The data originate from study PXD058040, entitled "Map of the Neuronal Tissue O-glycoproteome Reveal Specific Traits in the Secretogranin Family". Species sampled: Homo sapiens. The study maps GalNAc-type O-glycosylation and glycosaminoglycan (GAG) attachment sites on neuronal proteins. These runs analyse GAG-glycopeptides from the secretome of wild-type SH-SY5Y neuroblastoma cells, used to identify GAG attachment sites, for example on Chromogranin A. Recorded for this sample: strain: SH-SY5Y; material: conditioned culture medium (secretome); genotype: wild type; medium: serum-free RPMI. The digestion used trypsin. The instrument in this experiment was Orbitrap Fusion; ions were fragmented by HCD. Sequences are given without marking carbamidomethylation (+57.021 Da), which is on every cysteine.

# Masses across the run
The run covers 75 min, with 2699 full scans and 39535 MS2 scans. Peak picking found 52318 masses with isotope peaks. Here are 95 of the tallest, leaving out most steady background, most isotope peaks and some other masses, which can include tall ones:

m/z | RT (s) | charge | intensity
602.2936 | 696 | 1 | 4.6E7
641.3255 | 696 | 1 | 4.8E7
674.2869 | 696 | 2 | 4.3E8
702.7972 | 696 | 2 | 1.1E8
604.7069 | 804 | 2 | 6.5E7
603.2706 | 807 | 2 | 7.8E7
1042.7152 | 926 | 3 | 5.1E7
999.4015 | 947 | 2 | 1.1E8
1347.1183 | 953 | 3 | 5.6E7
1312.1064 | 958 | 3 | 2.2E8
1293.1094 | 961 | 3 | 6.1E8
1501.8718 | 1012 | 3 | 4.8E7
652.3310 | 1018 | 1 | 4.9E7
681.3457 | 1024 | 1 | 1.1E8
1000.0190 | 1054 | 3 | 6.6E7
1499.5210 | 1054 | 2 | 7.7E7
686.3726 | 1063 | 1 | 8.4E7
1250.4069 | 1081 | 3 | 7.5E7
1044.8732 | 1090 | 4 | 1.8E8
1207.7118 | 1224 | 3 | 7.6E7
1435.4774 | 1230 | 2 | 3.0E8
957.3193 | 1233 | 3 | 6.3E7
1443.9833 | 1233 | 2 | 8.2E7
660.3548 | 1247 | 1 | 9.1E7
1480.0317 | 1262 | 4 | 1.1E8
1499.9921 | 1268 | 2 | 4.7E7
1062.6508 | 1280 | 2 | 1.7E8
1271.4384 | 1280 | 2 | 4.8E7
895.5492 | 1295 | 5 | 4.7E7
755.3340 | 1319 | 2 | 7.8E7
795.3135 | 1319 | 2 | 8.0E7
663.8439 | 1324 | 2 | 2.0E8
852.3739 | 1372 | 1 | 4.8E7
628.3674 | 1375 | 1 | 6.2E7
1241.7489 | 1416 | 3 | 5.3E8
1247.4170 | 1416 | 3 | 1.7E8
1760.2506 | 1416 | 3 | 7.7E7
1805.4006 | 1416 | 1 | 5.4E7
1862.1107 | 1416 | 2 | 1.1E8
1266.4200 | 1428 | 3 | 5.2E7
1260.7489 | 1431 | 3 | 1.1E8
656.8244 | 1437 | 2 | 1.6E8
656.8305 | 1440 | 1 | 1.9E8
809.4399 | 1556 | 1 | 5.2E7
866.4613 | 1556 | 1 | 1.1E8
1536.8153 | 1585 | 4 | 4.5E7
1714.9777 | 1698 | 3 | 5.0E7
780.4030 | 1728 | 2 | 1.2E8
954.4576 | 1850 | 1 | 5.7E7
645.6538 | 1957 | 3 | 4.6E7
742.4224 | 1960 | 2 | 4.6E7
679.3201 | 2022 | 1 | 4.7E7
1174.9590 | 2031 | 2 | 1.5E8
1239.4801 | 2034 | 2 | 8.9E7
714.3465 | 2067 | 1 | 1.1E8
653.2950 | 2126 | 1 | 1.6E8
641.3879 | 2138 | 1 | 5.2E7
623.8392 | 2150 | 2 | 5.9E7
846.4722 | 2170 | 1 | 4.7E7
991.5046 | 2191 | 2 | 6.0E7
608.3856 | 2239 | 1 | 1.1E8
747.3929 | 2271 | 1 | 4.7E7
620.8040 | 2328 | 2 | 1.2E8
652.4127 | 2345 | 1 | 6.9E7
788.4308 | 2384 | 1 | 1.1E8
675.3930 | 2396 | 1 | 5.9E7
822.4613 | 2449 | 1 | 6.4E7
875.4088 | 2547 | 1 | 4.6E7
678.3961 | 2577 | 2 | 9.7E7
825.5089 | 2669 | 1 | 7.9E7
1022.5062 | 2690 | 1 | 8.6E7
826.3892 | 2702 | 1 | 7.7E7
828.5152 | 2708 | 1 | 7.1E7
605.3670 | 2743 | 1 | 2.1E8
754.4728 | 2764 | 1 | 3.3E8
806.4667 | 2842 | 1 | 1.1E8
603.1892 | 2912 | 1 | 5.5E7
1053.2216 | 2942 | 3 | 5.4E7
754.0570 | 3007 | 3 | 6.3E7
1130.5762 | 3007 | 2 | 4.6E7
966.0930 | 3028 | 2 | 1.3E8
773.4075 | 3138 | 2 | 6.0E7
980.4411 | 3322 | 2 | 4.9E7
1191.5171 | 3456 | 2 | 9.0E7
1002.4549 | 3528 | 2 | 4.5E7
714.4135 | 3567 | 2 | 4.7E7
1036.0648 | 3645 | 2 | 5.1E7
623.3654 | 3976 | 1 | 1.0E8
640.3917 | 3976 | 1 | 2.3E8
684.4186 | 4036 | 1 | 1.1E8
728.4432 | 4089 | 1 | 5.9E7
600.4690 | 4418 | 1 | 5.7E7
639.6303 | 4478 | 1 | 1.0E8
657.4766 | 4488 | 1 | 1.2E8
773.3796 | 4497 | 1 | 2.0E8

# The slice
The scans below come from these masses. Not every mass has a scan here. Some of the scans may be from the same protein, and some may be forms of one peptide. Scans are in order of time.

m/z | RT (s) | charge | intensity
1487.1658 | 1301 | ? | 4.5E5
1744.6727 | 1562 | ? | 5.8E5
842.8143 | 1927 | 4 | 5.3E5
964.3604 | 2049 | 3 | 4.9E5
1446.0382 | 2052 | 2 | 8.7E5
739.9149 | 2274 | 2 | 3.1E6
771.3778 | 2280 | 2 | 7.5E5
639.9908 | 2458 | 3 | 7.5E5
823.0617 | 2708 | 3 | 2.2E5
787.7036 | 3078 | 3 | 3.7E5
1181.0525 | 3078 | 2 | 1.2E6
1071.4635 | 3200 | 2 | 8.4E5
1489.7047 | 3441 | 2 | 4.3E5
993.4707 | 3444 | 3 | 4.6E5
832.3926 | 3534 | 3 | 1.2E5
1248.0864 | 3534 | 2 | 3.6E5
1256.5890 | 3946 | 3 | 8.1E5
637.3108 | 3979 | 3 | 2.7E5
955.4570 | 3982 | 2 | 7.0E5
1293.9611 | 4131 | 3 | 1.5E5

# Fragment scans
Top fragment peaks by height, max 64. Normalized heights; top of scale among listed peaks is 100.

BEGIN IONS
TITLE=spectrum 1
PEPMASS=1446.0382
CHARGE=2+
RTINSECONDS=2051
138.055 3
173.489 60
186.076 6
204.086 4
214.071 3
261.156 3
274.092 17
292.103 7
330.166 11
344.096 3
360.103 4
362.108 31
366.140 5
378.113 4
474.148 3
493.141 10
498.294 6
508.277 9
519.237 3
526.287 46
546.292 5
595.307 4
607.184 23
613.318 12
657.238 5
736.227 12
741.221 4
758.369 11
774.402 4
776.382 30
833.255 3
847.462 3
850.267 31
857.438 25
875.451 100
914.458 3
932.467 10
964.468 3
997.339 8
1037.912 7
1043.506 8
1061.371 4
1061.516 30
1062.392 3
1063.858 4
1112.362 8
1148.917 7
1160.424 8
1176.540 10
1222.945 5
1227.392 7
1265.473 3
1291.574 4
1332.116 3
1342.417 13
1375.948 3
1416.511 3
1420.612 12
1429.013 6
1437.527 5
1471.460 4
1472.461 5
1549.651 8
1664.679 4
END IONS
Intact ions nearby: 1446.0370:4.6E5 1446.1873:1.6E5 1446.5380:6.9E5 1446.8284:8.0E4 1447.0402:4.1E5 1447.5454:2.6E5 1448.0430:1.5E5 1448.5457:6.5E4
Top candidate: VETPVSYVGEDDEEDDDFNENDEDD (secure, 99%)
Peak identities: 378.113 is y3 | 493.141 is y4 | 607.184 is y5 | 736.227 is y6 | 850.267 is y7 | 997.339 is y8 | 1112.362 is y9 | 1227.392 is y10 | 1342.417 is y11 | 1471.460 is y12 | 330.166 is b3 | 526.287 is b5 | 613.318 is b6 | 776.382 is b7 | 875.451 is b8 | 932.467 is b9 | 1061.516 is b10 | 1176.540 is b11 | 1291.574 is b12 | 1420.612 is b13 | 1549.651 is b14 | 1664.679 is b15 | 360.103 is y3-H2O | 508.277 is b5-H2O | 595.307 is b6-H2O | 758.369 is b7-H2O | 857.438 is b8-H2O | 914.458 is b9-H2O | 1043.506 is b10-H2O | 498.294 is a5 | 1437.527 is precursor-NH3²⁺ | 474.148 is int. NDED | 546.292 is int. PVSYV | 1472.461 is y12 13C

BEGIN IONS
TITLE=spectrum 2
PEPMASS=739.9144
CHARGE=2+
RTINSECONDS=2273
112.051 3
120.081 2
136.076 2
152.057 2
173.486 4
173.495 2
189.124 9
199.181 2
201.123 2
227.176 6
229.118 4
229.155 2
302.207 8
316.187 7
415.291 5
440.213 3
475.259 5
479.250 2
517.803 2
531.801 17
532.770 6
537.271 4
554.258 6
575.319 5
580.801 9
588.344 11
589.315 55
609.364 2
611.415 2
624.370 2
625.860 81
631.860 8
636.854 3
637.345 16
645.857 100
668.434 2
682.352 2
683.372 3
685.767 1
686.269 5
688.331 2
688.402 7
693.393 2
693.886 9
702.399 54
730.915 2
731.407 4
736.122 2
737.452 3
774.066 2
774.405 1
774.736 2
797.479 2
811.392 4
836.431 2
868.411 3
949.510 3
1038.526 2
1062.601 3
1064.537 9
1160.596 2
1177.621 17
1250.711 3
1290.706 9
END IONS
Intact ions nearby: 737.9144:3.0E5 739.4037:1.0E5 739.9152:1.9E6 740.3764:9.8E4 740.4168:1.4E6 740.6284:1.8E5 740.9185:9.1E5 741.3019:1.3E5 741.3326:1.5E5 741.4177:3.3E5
Top candidate: LDPNNKEGPVLILG (secure, 99%)
Peak identities: 189.124 is y2 | 302.207 is y3 | 415.291 is y4 | 611.415 is y6 | 668.434 is y7 | 797.479 is y8 | 1250.711 is y12 | 625.860 is y12²⁺ | 683.372 is y13²⁺ | 229.118 is b2 | 440.213 is b4 | 554.258 is b5 | 682.352 is b6 | 811.392 is b7 | 868.411 is b8 | 1064.537 is b10 | 532.770 is b10²⁺ | 1177.621 is b11 | 589.315 is b11²⁺ | 1290.706 is b12 | 645.857 is b12²⁺ | 702.399 is b13²⁺ | 1160.596 is b11-NH3 | 580.801 is b11-NH3²⁺ | 636.854 is b12-H2O²⁺ | 637.345 is b12-NH3²⁺ | 693.393 is b13-H2O²⁺ | 693.886 is b13-NH3²⁺ | 201.123 is a2 | 730.915 is precursor-H2O²⁺ | 731.407 is precursor-NH3²⁺ | 199.181 is int. LI-CO | 227.176 is int. LI

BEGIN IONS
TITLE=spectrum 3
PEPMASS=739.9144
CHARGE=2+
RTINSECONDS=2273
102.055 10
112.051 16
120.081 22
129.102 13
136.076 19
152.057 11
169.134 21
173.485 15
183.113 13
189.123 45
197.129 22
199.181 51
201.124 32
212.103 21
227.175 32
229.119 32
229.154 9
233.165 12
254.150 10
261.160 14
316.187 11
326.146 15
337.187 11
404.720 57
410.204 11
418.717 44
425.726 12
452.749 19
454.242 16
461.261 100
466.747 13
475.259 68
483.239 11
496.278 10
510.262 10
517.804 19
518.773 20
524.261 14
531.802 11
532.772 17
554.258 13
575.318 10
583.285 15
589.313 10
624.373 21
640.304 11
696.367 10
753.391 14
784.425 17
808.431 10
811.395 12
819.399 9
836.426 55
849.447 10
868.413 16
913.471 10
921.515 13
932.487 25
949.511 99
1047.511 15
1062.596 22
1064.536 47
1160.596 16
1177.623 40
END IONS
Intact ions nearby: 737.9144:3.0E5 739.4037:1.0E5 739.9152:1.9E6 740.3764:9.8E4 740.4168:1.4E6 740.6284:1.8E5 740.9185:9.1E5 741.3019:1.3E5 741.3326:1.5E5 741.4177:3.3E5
Same precursor as scan 2 and at about the same time. Shared peaks include that scan's b5, b7, b8, b10, b10²⁺, b11, b11²⁺ and y2.
Top candidate: LDPNNKEGPVLILG (secure, 99%)
Peak identities: 189.123 is y2 | 229.119 is b2 | 554.258 is b5 | 811.395 is b7 | 868.413 is b8 | 483.239 is b9²⁺ | 1064.536 is b10 | 532.772 is b10²⁺ | 1177.623 is b11 | 589.313 is b11²⁺ | 1047.511 is b10-NH3 | 524.261 is b10-NH3²⁺ | 1160.596 is b11-NH3 | 201.124 is a2 | 254.150 is int. GPV | 326.146 is int. PNN | 454.242 is int. PNNK | 583.285 is int. PNNKE | 640.304 is int. PNNKEG | 102.055 is immonium E

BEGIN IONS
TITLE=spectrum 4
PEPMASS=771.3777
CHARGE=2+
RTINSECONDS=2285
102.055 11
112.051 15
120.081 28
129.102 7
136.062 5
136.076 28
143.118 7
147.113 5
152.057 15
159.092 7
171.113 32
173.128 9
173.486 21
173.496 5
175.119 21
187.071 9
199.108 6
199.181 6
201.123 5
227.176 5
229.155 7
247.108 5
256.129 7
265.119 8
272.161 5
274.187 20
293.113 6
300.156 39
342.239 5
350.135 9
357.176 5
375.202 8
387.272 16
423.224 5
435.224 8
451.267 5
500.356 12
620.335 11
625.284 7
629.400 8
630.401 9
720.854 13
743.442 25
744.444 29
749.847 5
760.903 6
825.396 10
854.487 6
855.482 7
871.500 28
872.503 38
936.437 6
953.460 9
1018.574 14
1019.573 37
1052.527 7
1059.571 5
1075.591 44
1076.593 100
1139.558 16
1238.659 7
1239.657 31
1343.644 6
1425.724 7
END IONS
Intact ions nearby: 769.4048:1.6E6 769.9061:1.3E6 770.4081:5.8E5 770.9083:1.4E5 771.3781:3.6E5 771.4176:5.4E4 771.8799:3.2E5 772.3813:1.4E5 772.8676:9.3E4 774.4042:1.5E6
Top candidate: TPGFSVQSISDFEK (secure, 99%)
Peak identities: 147.113 is y1 | 423.224 is y3 | 625.284 is y5 | 825.396 is y7 | 953.460 is y8 | 1052.527 is y9 | 1139.558 is y10 | 1343.644 is y12 | 720.854 is y13²⁺ | 199.108 is b2 | 256.129 is b3 | 129.102 is y1-H2O | 936.437 is y8-NH3 | 171.113 is a2 | 102.055 is immonium E | 120.081 is immonium F

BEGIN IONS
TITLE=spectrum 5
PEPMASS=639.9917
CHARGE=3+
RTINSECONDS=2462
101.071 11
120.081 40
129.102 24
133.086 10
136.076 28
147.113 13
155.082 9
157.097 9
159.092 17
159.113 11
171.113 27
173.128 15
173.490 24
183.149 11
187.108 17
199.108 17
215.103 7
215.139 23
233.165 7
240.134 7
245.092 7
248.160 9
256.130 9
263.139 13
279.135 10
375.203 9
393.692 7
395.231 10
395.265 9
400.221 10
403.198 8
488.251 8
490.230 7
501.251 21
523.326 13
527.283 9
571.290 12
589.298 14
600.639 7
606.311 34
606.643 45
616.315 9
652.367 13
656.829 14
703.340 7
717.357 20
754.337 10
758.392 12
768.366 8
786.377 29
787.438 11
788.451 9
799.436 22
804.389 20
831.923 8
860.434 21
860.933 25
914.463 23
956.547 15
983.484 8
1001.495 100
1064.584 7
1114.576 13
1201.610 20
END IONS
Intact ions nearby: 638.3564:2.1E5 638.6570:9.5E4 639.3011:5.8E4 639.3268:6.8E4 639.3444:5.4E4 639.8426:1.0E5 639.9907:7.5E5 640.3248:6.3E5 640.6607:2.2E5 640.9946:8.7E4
Compared with scan 4, the neutral mass is about 376.21 Da heavier. Recurring here: that scan's b2, b3 and y1. Shifted by that mass: that scan's y3 to 799.436 (y6 here), y5 to 1001.495 (y8 here), y7 to 1201.610 (y10 here).
Top candidate: TPGFSVQSISDFEKFTK (secure, 98%)
Peak identities: 147.113 is y1 | 248.160 is y2 | 395.231 is y3 | 523.326 is y4 | 652.367 is y5 | 799.436 is y6 | 400.221 is y6²⁺ | 914.463 is y7 | 1001.495 is y8 | 501.251 is y8²⁺ | 1114.576 is y9 | 1201.610 is y10 | 758.392 is y13²⁺ | 831.923 is y14²⁺ | 860.434 is y15²⁺ | 606.311 is y16³⁺ | 199.108 is b2 | 256.130 is b3 | 403.198 is b4 | 490.230 is b5 | 589.298 is b6 | 717.357 is b7 | 804.389 is b8 | 129.102 is y1-H2O | 983.484 is y8-H2O | 656.829 is y11-NH3²⁺ | 571.290 is b6-H2O | 786.377 is b8-H2O | 171.113 is a2 | 375.203 is a4 | 155.082 is int. PG | 159.113 is int. SV-CO | 187.108 is int. SV | 488.251 is int. PGFSV | 101.071 is immonium Q | 120.081 is immonium F | 606.643 is y16³⁺ 13C | 860.933 is y15²⁺ 13C

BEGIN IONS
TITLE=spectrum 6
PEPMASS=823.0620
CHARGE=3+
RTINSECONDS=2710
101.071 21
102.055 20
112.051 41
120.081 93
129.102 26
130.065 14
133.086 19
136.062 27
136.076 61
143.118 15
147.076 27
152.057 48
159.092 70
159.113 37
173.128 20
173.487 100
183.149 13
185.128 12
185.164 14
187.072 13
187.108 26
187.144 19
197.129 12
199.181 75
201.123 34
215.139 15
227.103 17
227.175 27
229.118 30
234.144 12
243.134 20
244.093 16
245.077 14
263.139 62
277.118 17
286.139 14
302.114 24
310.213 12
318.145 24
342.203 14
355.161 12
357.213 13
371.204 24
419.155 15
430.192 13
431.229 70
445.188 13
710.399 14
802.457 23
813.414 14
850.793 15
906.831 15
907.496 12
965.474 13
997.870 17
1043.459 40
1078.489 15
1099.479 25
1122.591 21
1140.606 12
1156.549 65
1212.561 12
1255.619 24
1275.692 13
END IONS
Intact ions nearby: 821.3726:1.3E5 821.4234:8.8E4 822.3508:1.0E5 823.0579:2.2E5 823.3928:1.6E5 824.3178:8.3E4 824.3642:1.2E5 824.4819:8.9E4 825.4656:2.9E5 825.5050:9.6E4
Top candidate: IIGFDEYM(+15.99)NLVLDDAEEIHSK (probable, 90%)
Peak identities: 234.144 is y2 | 371.204 is y3 | 813.414 is y7 | 1043.459 is y9 | 1156.549 is y10 | 1255.619 is y11 | 227.175 is b2 | 1099.479 is b9 | 1212.561 is b10 | 129.102 is y1-H2O | 199.181 is a2 | 102.055 is immonium E | 120.081 is immonium F | 136.076 is immonium Y

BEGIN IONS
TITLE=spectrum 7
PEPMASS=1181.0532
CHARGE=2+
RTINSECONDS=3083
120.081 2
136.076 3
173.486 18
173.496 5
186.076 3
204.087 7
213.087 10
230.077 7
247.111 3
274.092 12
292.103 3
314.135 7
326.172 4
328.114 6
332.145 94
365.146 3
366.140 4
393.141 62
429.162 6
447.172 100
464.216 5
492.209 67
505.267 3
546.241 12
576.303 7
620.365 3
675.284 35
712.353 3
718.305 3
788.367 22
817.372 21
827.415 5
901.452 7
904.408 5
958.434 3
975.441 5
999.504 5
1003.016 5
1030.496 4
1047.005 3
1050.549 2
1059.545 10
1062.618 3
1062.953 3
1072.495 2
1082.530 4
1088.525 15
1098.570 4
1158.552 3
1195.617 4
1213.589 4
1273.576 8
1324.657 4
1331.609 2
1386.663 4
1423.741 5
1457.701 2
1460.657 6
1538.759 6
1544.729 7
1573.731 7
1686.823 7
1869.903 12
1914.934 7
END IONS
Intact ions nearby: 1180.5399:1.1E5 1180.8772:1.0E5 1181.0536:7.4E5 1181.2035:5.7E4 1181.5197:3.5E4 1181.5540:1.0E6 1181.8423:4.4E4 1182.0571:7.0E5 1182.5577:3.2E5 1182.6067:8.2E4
Top candidate: DNYVPEVSALDQEIIEVDPDT (secure, 99%)
Peak identities: 332.145 is y3 | 447.172 is y4 | 546.241 is y5 | 675.284 is y6 | 788.367 is y7 | 901.452 is y8 | 1030.496 is y9 | 1158.552 is y10 | 1273.576 is y11 | 1386.663 is y12 | 1457.701 is y13 | 1544.729 is y14 | 1869.903 is y17 | 230.077 is b2 | 393.141 is b3 | 492.209 is b4 | 718.305 is b6 | 817.372 is b7 | 904.408 is b8 | 975.441 is b9 | 1088.525 is b10 | 1331.609 is b12 | 1460.657 is b13 | 1573.731 is b14 | 1686.823 is b15 | 1914.934 is b17 | 314.135 is y3-H2O | 429.162 is y4-H2O | 365.146 is a3 | 464.216 is a4 | 213.087 is int. DP | 326.172 is int. VPE | 328.114 is int. DPD | 136.076 is immonium Y

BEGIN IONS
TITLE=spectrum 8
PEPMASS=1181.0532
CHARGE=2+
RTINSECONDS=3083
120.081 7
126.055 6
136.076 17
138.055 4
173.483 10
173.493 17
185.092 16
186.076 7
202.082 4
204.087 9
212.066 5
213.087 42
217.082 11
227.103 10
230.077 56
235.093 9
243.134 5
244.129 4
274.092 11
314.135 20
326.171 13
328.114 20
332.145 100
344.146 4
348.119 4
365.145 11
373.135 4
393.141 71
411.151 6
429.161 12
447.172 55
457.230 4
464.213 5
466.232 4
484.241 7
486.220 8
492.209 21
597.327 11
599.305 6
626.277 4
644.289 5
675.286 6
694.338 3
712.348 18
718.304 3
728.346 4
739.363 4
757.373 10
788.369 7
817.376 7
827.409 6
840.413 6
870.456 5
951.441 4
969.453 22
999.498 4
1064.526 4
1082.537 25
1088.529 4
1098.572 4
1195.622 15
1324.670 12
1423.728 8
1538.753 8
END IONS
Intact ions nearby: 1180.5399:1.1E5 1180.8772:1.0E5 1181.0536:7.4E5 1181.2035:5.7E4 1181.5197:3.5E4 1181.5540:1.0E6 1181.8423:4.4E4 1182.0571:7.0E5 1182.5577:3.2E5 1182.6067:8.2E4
The same precursor as scan 7 and at about the same time. The peaks in common include that scan's b4, b6, b7, b10, y3, y4, y6 and y7.
Top candidate: DNYVPEVSALDQEIIEVDPDT (secure, 99%)
Peak identities: 235.093 is y2 | 332.145 is y3 | 447.172 is y4 | 675.286 is y6 | 788.369 is y7 | 230.077 is b2 | 393.141 is b3 | 492.209 is b4 | 718.304 is b6 | 817.376 is b7 | 1088.529 is b10 | 217.082 is y2-H2O | 314.135 is y3-H2O | 429.161 is y4-H2O | 212.066 is b2-H2O | 202.082 is a2 | 365.145 is a3 | 464.213 is a4 | 185.092 is int. DP-CO | 213.087 is int. DP | 227.103 is int. PE | 243.134 is int. EI | 326.171 is int. VPE | 328.114 is int. DPD | 344.146 is int. EVD | 373.135 is int. DQE | 457.230 is int. IEVD | 484.241 is int. PEVSA | 486.220 is int. LDQE | 597.327 is int. PEVSAL | 136.076 is immonium Y

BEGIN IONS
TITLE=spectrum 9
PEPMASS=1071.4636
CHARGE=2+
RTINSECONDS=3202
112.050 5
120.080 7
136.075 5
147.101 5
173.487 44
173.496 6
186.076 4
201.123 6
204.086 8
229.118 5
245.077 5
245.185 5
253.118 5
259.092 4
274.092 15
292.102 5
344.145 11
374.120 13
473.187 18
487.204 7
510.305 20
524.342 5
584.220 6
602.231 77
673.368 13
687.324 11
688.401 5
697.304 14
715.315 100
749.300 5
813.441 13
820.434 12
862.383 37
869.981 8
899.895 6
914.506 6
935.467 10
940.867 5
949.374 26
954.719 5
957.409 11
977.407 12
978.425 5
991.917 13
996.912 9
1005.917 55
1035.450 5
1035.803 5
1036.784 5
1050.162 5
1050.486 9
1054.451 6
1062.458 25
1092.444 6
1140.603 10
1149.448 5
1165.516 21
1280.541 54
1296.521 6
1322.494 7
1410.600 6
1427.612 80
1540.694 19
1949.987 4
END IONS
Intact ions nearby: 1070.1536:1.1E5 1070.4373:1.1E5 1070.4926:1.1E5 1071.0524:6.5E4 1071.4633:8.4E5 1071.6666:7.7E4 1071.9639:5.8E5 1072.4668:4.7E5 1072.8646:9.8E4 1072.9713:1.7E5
Top candidate: DLDEEIFDDDDFYHQLL (secure, 99%)
Peak identities: 245.185 is y2 | 510.305 is y4 | 673.368 is y5 | 820.434 is y6 | 935.467 is y7 | 1050.486 is y8 | 1165.516 is y9 | 1280.541 is y10 | 1427.612 is y11 | 1540.694 is y12 | 899.895 is y14²⁺ | 957.409 is y15²⁺ | 229.118 is b2 | 344.145 is b3 | 473.187 is b4 | 602.231 is b5 | 715.315 is b6 | 862.383 is b7 | 977.407 is b8 | 1092.444 is b9 | 1322.494 is b11 | 949.374 is b15²⁺ | 1005.917 is b16²⁺ | 1410.600 is y11-NH3 | 584.220 is b5-H2O | 697.304 is b6-H2O | 940.867 is b15-NH3²⁺ | 996.912 is b16-H2O²⁺ | 201.123 is a2 | 687.324 is a6 | 1062.458 is precursor-H2O²⁺ | 245.077 is int. DE | 259.092 is int. EE | 374.120 is int. DEE | 487.204 is int. LDEE | 120.080 is immonium F | 136.075 is immonium Y

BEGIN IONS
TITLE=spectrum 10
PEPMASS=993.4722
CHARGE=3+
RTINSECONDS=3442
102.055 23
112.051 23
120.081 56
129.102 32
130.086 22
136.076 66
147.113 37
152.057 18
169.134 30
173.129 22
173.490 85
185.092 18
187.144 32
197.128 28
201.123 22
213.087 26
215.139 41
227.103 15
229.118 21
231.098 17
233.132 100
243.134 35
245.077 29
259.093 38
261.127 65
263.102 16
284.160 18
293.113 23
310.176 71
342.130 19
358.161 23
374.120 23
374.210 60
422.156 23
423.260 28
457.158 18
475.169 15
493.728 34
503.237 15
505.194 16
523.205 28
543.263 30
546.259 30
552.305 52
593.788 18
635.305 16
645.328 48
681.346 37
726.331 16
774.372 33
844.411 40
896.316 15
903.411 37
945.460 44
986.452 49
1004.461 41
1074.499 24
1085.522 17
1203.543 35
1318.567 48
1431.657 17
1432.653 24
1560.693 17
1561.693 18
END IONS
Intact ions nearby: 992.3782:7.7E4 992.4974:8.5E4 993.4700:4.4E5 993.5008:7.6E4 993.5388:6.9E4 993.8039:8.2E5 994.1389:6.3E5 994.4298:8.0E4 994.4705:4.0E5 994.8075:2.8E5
Top candidate: M(+15.99)ILGDVEETVTTIEIDEETYEEIYK (secure, 99%)
Peak identities: 147.113 is y1 | 310.176 is y2 | 423.260 is y3 | 552.305 is y4 | 681.346 is y5 | 844.411 is y6 | 945.460 is y7 | 1074.499 is y8 | 1203.543 is y9 | 1318.567 is y10 | 1431.657 is y11 | 1560.693 is y12 | 261.127 is b2 | 374.210 is b3 | 546.259 is b5 | 645.328 is b6 | 774.372 is b7 | 903.411 is b8 | 1004.461 is b9 | 129.102 is y1-H2O | 130.086 is y1-NH3 | 197.128 is b2-CH4SO | 986.452 is b9-H2O | 1085.522 is b10-H2O | 233.132 is a2 | 173.129 is int. TV-CO | 187.144 is int. TI-CO | 201.123 is int. TV | 213.087 is int. ET-H2O | 215.139 is int. TI | 229.118 is int. VE | 231.098 is int. ET | 243.134 is int. IE | 245.077 is int. DE | 259.093 is int. EE | 293.113 is int. YE | 358.161 is int. VEE | 374.120 is int. DEE | 422.156 is int. YEE | 475.169 is int. DEET | 523.205 is int. EETY | 102.055 is immonium E | 136.076 is immonium Y | 1432.653 is y11 13C | 1561.693 is y12 13C

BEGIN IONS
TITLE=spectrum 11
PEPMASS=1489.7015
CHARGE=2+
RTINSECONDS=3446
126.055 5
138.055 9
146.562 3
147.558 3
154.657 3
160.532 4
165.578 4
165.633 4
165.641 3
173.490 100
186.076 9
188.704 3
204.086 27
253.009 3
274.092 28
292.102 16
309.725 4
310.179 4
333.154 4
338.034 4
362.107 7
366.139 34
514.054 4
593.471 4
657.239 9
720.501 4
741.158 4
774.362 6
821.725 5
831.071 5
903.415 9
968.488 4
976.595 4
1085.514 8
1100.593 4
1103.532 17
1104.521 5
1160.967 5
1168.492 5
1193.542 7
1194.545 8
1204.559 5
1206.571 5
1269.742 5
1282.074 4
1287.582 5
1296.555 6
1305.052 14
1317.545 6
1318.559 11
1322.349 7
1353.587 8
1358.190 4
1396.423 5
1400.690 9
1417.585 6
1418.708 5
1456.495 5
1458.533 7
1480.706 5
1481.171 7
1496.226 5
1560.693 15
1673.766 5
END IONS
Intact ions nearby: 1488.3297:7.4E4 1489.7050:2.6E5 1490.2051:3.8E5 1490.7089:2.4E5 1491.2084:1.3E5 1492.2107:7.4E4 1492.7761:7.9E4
The same neutral mass as scan 10, in a different charge state and at about the same time. Recurring here: scan 10's b7, b8, y2, y10 and y12.
Top candidate: M(+15.99)ILGDVEETVTTIEIDEETYEEIYK (probable, 90%)
Peak identities: 310.179 is y2 | 1318.559 is y10 | 1560.693 is y12 | 1673.766 is y13 | 774.362 is b7 | 903.415 is b8 | 1103.532 is b10 | 1204.559 is b11 | 1418.708 is b13 | 1085.514 is b10-H2O | 1400.690 is b13-H2O | 1480.706 is precursor-H2O²⁺ | 1481.171 is precursor-NH3²⁺

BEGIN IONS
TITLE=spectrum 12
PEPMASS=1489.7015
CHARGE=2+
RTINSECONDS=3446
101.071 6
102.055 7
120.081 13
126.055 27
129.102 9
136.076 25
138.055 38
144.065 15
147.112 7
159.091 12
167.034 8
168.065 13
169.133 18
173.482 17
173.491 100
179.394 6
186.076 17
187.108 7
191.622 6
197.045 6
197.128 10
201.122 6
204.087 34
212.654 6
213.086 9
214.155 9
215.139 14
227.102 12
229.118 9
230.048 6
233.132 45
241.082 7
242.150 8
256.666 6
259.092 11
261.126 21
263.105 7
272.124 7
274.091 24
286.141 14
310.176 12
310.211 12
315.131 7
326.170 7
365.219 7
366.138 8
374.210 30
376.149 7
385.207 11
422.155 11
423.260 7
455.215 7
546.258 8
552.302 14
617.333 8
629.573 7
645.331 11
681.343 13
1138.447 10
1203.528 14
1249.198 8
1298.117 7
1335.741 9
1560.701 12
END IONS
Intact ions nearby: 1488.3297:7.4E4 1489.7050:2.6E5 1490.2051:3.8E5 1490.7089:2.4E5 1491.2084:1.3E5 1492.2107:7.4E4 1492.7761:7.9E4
Same neutral mass as scan 10, at another charge and at about the same time. Shared peaks include scan 10's b6, y1, y2, y3, y4, y5, y9 and y12.
Top candidate: M(+15.99)ILGDVEETVTTIEIDEETYEEIYK (probable, 90%)
Peak identities: 147.112 is y1 | 310.176 is y2 | 423.260 is y3 | 552.302 is y4 | 681.343 is y5 | 1203.528 is y9 | 1560.701 is y12 | 261.126 is b2 | 374.210 is b3 | 546.258 is b5 | 645.331 is b6 | 129.102 is y1-H2O | 197.128 is b2-CH4SO | 310.211 is b3-CH4SO | 233.132 is a2 | 617.333 is a6 | 272.124 is int. GDV | 286.141 is int. LGD | 385.207 is int. LGDV | 422.155 is int. YEE | 102.055 is immonium E | 136.076 is immonium Y

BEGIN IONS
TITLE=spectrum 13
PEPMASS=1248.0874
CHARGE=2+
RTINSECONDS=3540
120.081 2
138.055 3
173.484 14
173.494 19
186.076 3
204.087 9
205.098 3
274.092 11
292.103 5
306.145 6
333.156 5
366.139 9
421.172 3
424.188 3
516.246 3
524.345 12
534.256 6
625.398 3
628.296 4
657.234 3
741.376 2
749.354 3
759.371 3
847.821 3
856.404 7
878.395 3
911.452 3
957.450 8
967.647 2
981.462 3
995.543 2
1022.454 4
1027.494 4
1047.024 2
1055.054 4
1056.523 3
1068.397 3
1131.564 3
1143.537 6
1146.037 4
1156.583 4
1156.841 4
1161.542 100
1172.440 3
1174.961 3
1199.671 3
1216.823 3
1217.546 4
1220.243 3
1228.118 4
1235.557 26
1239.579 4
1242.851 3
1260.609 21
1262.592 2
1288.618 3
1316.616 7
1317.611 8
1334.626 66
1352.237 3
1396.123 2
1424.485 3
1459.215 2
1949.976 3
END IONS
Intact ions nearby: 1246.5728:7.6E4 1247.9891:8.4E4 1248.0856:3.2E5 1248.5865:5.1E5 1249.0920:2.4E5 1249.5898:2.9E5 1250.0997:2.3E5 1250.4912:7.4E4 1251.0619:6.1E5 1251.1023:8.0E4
Top candidate: EFFPLDESGNVVPSDTNILDTW (probable, 90%)
Peak identities: 205.098 is y1 | 306.145 is y2 | 421.172 is y3 | 534.256 is y4 | 1161.542 is y10 | 1260.609 is y11 | 424.188 is b3 | 749.354 is b6 | 878.395 is b7 | 1022.454 is b9 | 1235.557 is b11 | 1334.626 is b12 | 516.246 is y4-H2O | 1143.537 is y10-H2O | 1217.546 is b11-H2O | 1316.616 is b12-H2O | 1317.611 is b12-NH3 | 1239.579 is precursor-NH3²⁺ | 628.296 is int. PSDTNI | 120.081 is immonium F

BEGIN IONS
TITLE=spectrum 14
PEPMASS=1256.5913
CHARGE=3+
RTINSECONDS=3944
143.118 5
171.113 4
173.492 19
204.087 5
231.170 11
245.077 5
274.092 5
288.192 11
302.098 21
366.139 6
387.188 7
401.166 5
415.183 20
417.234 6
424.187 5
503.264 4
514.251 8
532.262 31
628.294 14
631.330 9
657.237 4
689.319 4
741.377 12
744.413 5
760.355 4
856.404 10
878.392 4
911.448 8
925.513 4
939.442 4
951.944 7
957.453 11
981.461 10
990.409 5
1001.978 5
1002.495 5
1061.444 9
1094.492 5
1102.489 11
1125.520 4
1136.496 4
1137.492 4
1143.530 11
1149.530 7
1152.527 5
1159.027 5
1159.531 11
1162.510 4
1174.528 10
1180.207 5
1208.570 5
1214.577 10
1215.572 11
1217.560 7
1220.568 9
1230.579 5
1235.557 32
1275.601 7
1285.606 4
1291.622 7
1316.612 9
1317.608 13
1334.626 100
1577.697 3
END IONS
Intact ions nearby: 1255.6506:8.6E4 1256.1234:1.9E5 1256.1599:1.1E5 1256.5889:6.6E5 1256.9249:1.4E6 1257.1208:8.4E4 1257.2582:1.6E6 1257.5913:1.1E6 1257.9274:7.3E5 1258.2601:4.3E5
Against scan 13, this peptide measures about 1272.59 Da heavier. Shared peaks include that scan's b3, b7, b11 and b12.
Top candidate: EFFPLDESGNVVPSDTNILDTWAAM(+15.99)EELVDEGLV (probable, 90%)
Peak identities: 231.170 is y2 | 288.192 is y3 | 417.234 is y4 | 532.262 is y5 | 631.330 is y6 | 744.413 is y7 | 1002.495 is y9 | 1149.530 is y10 | 1220.568 is y11 | 424.187 is b3 | 878.392 is b7 | 1136.496 is b10 | 1235.557 is b11 | 1334.626 is b12 | 514.251 is y5-H2O | 1316.612 is b12-H2O | 1317.608 is b12-NH3 | 143.118 is int. GL-CO | 171.113 is int. GL | 245.077 is int. DE | 302.098 is int. DEG | 401.166 is int. PSDT | 415.183 is int. DEGL | 628.294 is int. PSDTNI | 1137.492 is b10 13C

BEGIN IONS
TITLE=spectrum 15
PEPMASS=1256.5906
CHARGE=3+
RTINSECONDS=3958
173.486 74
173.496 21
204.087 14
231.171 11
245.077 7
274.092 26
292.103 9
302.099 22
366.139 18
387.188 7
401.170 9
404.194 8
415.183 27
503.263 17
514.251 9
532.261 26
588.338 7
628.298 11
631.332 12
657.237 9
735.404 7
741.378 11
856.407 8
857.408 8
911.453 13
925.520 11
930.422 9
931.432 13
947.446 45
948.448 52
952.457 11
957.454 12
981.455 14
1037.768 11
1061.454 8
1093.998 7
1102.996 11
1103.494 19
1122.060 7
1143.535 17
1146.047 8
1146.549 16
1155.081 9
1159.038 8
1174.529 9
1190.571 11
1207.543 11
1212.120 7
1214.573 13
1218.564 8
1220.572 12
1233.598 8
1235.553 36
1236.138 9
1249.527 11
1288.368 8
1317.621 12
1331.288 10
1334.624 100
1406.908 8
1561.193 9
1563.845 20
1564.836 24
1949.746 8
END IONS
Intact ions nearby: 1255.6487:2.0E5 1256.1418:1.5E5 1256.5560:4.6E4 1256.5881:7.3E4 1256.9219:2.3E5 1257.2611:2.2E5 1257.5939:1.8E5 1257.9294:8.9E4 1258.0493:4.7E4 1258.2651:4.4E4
The same precursor as scan 14 and at about the same time. Recurring here: that scan's b11, b12, y2, y5, y6 and y11.
Top candidate: EFFPLDESGNVVPSDTNILDTWAAM(+15.99)EELVDEGLV (uncertain, 60%)
Peak identities: 231.171 is y2 | 532.261 is y5 | 631.332 is y6 | 1220.572 is y11 | 1235.553 is b11 | 1334.624 is b12 | 514.251 is y5-H2O | 302.099 is int. DEG | 415.183 is int. DEGL | 628.298 is int. PSDTNI

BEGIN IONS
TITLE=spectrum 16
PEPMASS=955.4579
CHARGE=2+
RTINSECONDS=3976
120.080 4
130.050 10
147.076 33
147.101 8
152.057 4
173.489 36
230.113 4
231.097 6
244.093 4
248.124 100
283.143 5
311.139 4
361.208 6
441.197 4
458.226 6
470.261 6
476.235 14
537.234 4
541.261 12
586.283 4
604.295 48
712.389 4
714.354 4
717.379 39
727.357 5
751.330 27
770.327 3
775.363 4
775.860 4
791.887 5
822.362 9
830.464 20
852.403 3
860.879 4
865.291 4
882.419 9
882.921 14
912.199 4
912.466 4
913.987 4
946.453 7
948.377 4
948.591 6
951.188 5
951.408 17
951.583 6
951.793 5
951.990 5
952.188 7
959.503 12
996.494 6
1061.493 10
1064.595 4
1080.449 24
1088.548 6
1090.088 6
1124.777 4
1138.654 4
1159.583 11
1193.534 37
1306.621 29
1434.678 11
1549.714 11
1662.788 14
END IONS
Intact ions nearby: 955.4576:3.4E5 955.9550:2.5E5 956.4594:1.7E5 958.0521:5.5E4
Top candidate: FYPEDVAEELIQDITQ (secure, 99%)
Peak identities: 147.076 is y1 | 248.124 is y2 | 361.208 is y3 | 476.235 is y4 | 604.295 is y5 | 717.379 is y6 | 830.464 is y7 | 959.503 is y8 | 1088.548 is y9 | 1159.583 is y10 | 311.139 is b2 | 537.234 is b4 | 751.330 is b6 | 822.362 is b7 | 951.408 is b8 | 1080.449 is b9 | 1193.534 is b10 | 1306.621 is b11 | 1434.678 is b12 | 1549.714 is b13 | 1662.788 is b14 | 130.050 is y1-NH3 | 230.113 is y2-H2O | 231.097 is y2-NH3 | 458.226 is y4-H2O | 586.283 is y5-H2O | 283.143 is a2 | 946.453 is precursor-H2O²⁺ | 244.093 is int. QD | 441.197 is int. PEDV | 470.261 is int. LIQD | 120.080 is immonium F

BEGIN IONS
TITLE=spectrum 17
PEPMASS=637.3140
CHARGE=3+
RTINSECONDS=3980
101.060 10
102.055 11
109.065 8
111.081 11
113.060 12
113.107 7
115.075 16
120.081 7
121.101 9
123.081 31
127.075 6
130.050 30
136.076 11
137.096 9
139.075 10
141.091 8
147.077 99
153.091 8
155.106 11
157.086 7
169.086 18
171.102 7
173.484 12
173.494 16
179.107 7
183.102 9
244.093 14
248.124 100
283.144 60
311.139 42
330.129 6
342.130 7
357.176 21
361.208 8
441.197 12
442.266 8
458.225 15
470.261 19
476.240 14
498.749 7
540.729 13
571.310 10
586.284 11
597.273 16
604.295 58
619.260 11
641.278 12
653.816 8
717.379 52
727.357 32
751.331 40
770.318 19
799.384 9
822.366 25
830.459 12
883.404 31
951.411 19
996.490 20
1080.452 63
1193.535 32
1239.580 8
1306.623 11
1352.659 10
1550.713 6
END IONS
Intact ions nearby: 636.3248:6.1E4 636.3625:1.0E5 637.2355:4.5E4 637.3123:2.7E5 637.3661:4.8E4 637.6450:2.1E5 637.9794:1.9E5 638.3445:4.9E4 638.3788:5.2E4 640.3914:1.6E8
Same neutral mass as scan 16, at another charge and at about the same time. Shared peaks include that scan's b11, y1, y2, y3, y4, y5, y6 and y7.
Top candidate: FYPEDVAEELIQDITQ (probable, 90%)
Peak identities: 147.077 is y1 | 248.124 is y2 | 361.208 is y3 | 476.240 is y4 | 604.295 is y5 | 717.379 is y6 | 830.459 is y7 | 311.139 is b2 | 751.331 is b6 | 822.366 is b7 | 951.411 is b8 | 1080.452 is b9 | 1193.535 is b10 | 1306.623 is b11 | 130.050 is y1-NH3 | 458.225 is y4-H2O | 586.284 is y5-H2O | 283.144 is a2 | 244.093 is int. QD | 330.129 is int. AEE | 342.130 is int. PED | 357.176 is int. IQD | 441.197 is int. PEDV | 470.261 is int. LIQD | 641.278 is int. PEDVAE | 102.055 is immonium E | 120.081 is immonium F | 136.076 is immonium Y

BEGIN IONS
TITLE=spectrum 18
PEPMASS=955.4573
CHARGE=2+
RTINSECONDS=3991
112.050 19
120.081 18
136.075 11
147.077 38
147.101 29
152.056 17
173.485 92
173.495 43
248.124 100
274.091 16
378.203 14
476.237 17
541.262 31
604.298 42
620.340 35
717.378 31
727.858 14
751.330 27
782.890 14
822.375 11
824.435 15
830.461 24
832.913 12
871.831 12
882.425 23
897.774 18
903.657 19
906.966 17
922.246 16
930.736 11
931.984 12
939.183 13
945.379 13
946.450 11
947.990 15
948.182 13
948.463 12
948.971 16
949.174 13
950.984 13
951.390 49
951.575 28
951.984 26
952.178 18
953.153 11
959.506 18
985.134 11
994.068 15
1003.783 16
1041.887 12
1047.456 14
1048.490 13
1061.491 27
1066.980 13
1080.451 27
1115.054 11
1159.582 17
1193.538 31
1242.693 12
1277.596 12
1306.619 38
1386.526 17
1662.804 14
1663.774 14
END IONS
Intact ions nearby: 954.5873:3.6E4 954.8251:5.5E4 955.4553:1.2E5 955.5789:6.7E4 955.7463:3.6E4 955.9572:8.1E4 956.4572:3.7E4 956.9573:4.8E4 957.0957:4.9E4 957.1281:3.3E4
Same precursor as scan 16 and at about the same time. The peaks in common include scan 16's y1, y2, y4, y5, y6, y7, y8 and y10.
Top candidate: FYPEDVAEELIQDITQ (secure, 99%)
Peak identities: 147.077 is y1 | 248.124 is y2 | 476.237 is y4 | 604.298 is y5 | 717.378 is y6 | 830.461 is y7 | 959.506 is y8 | 1159.582 is y10 | 751.330 is b6 | 822.375 is b7 | 1080.451 is b9 | 1193.538 is b10 | 1306.619 is b11 | 1662.804 is b14 | 946.450 is precursor-H2O²⁺ | 120.081 is immonium F | 136.075 is immonium Y

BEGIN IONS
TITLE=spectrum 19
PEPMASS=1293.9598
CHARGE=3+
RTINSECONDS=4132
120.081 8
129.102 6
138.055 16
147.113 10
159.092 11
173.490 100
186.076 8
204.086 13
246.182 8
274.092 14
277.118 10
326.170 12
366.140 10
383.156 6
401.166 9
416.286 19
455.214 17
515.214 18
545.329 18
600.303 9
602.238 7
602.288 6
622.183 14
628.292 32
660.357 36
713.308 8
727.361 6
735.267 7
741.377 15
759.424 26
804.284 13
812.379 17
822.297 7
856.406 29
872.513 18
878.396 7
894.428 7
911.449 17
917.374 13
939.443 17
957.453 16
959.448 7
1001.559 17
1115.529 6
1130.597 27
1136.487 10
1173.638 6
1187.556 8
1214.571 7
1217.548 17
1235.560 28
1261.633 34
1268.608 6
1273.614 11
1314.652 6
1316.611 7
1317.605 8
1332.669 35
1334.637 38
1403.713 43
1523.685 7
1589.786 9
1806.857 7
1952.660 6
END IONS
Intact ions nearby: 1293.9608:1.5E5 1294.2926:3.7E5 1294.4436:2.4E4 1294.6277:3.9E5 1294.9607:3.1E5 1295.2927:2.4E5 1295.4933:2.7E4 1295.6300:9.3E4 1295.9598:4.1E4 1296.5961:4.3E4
Relative to scan 13, the neutral mass is about 1384.70 Da heavier. Shared peaks include scan 13's b7, b11 and b12. Shifted by that mass: that scan's y1 to 1589.786 (y14 here).
Top candidate: EFFPLDESGNVVPSDTNILDTWAAMEELVDEGLVK (secure, 99%)
Peak identities: 147.113 is y1 | 246.182 is y2 | 416.286 is y4 | 545.329 is y5 | 660.357 is y6 | 759.424 is y7 | 872.513 is y8 | 1001.559 is y9 | 1130.597 is y10 | 1261.633 is y11 | 1332.669 is y12 | 1403.713 is y13 | 1589.786 is y14 | 1273.614 is y23²⁺ | 277.118 is b2 | 878.396 is b7 | 1136.487 is b10 | 1235.560 is b11 | 1334.637 is b12 | 129.102 is y1-H2O | 1314.652 is y12-H2O | 894.428 is y16-H2O²⁺ | 1217.548 is b11-H2O | 1316.611 is b12-H2O | 1317.605 is b12-NH3 | 326.170 is int. PLD | 401.166 is int. PSDT | 455.214 is int. PLDE | 515.214 is int. PSDTN | 628.292 is int. PSDTNI | 120.081 is immonium F | 159.092 is immonium W

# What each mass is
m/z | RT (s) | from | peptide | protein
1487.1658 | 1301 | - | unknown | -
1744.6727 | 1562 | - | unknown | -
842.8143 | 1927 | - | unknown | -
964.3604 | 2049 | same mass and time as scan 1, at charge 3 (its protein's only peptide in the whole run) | VETPVSYVGEDDEEDDDFNENDEDD | TFDP1 (rests on one peptide)
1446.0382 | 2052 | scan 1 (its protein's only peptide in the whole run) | VETPVSYVGEDDEEDDDFNENDEDD | TFDP1 (rests on one peptide)
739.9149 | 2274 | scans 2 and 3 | LDPNNKEGPVLILG | PAM
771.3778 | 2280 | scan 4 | TPGFSVQSISDFEK | AATF
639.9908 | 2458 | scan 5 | TPGFSVQSISDFEKFTK | AATF
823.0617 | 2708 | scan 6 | IIGFDEYM(+15.99)NLVLDDAEEIHSK | SNRPE
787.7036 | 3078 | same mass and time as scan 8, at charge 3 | DNYVPEVSALDQEIIEVDPDT | RPS17
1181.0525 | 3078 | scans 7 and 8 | DNYVPEVSALDQEIIEVDPDT | RPS17
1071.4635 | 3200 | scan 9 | DLDEEIFDDDDFYHQLL | AATF
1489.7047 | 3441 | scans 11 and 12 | M(+15.99)ILGDVEETVTTIEIDEETYEEIYK | LSM3
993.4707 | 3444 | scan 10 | M(+15.99)ILGDVEETVTTIEIDEETYEEIYK | LSM3
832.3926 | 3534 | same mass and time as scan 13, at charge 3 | EFFPLDESGNVVPSDTNILDTW | AKR1B1
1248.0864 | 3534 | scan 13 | EFFPLDESGNVVPSDTNILDTW | AKR1B1
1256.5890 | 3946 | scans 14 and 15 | EFFPLDESGNVVPSDTNILDTWAAM(+15.99)EELVDEGLV | AKR1B1
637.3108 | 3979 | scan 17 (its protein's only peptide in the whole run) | FYPEDVAEELIQDITQ | EZR (rests on one peptide)
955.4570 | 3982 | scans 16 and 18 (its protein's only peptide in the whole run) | FYPEDVAEELIQDITQ | EZR (rests on one peptide)
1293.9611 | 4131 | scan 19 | EFFPLDESGNVVPSDTNILDTWAAMEELVDEGLVK | AKR1B1

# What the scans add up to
- Scans 4, 5 and 9: 3 peptides of Protein AATF (AATF, Q9NY61). These scans cover residues 146-162 and 452-468 of its 560 residues.
- Scans 13, 14 and 19: 3 peptides of Aldo-keto reductase family 1 member B1 (AKR1B1, P15121). These scans cover residues 121-155 of its 316 residues. Scan 15 may belong here too.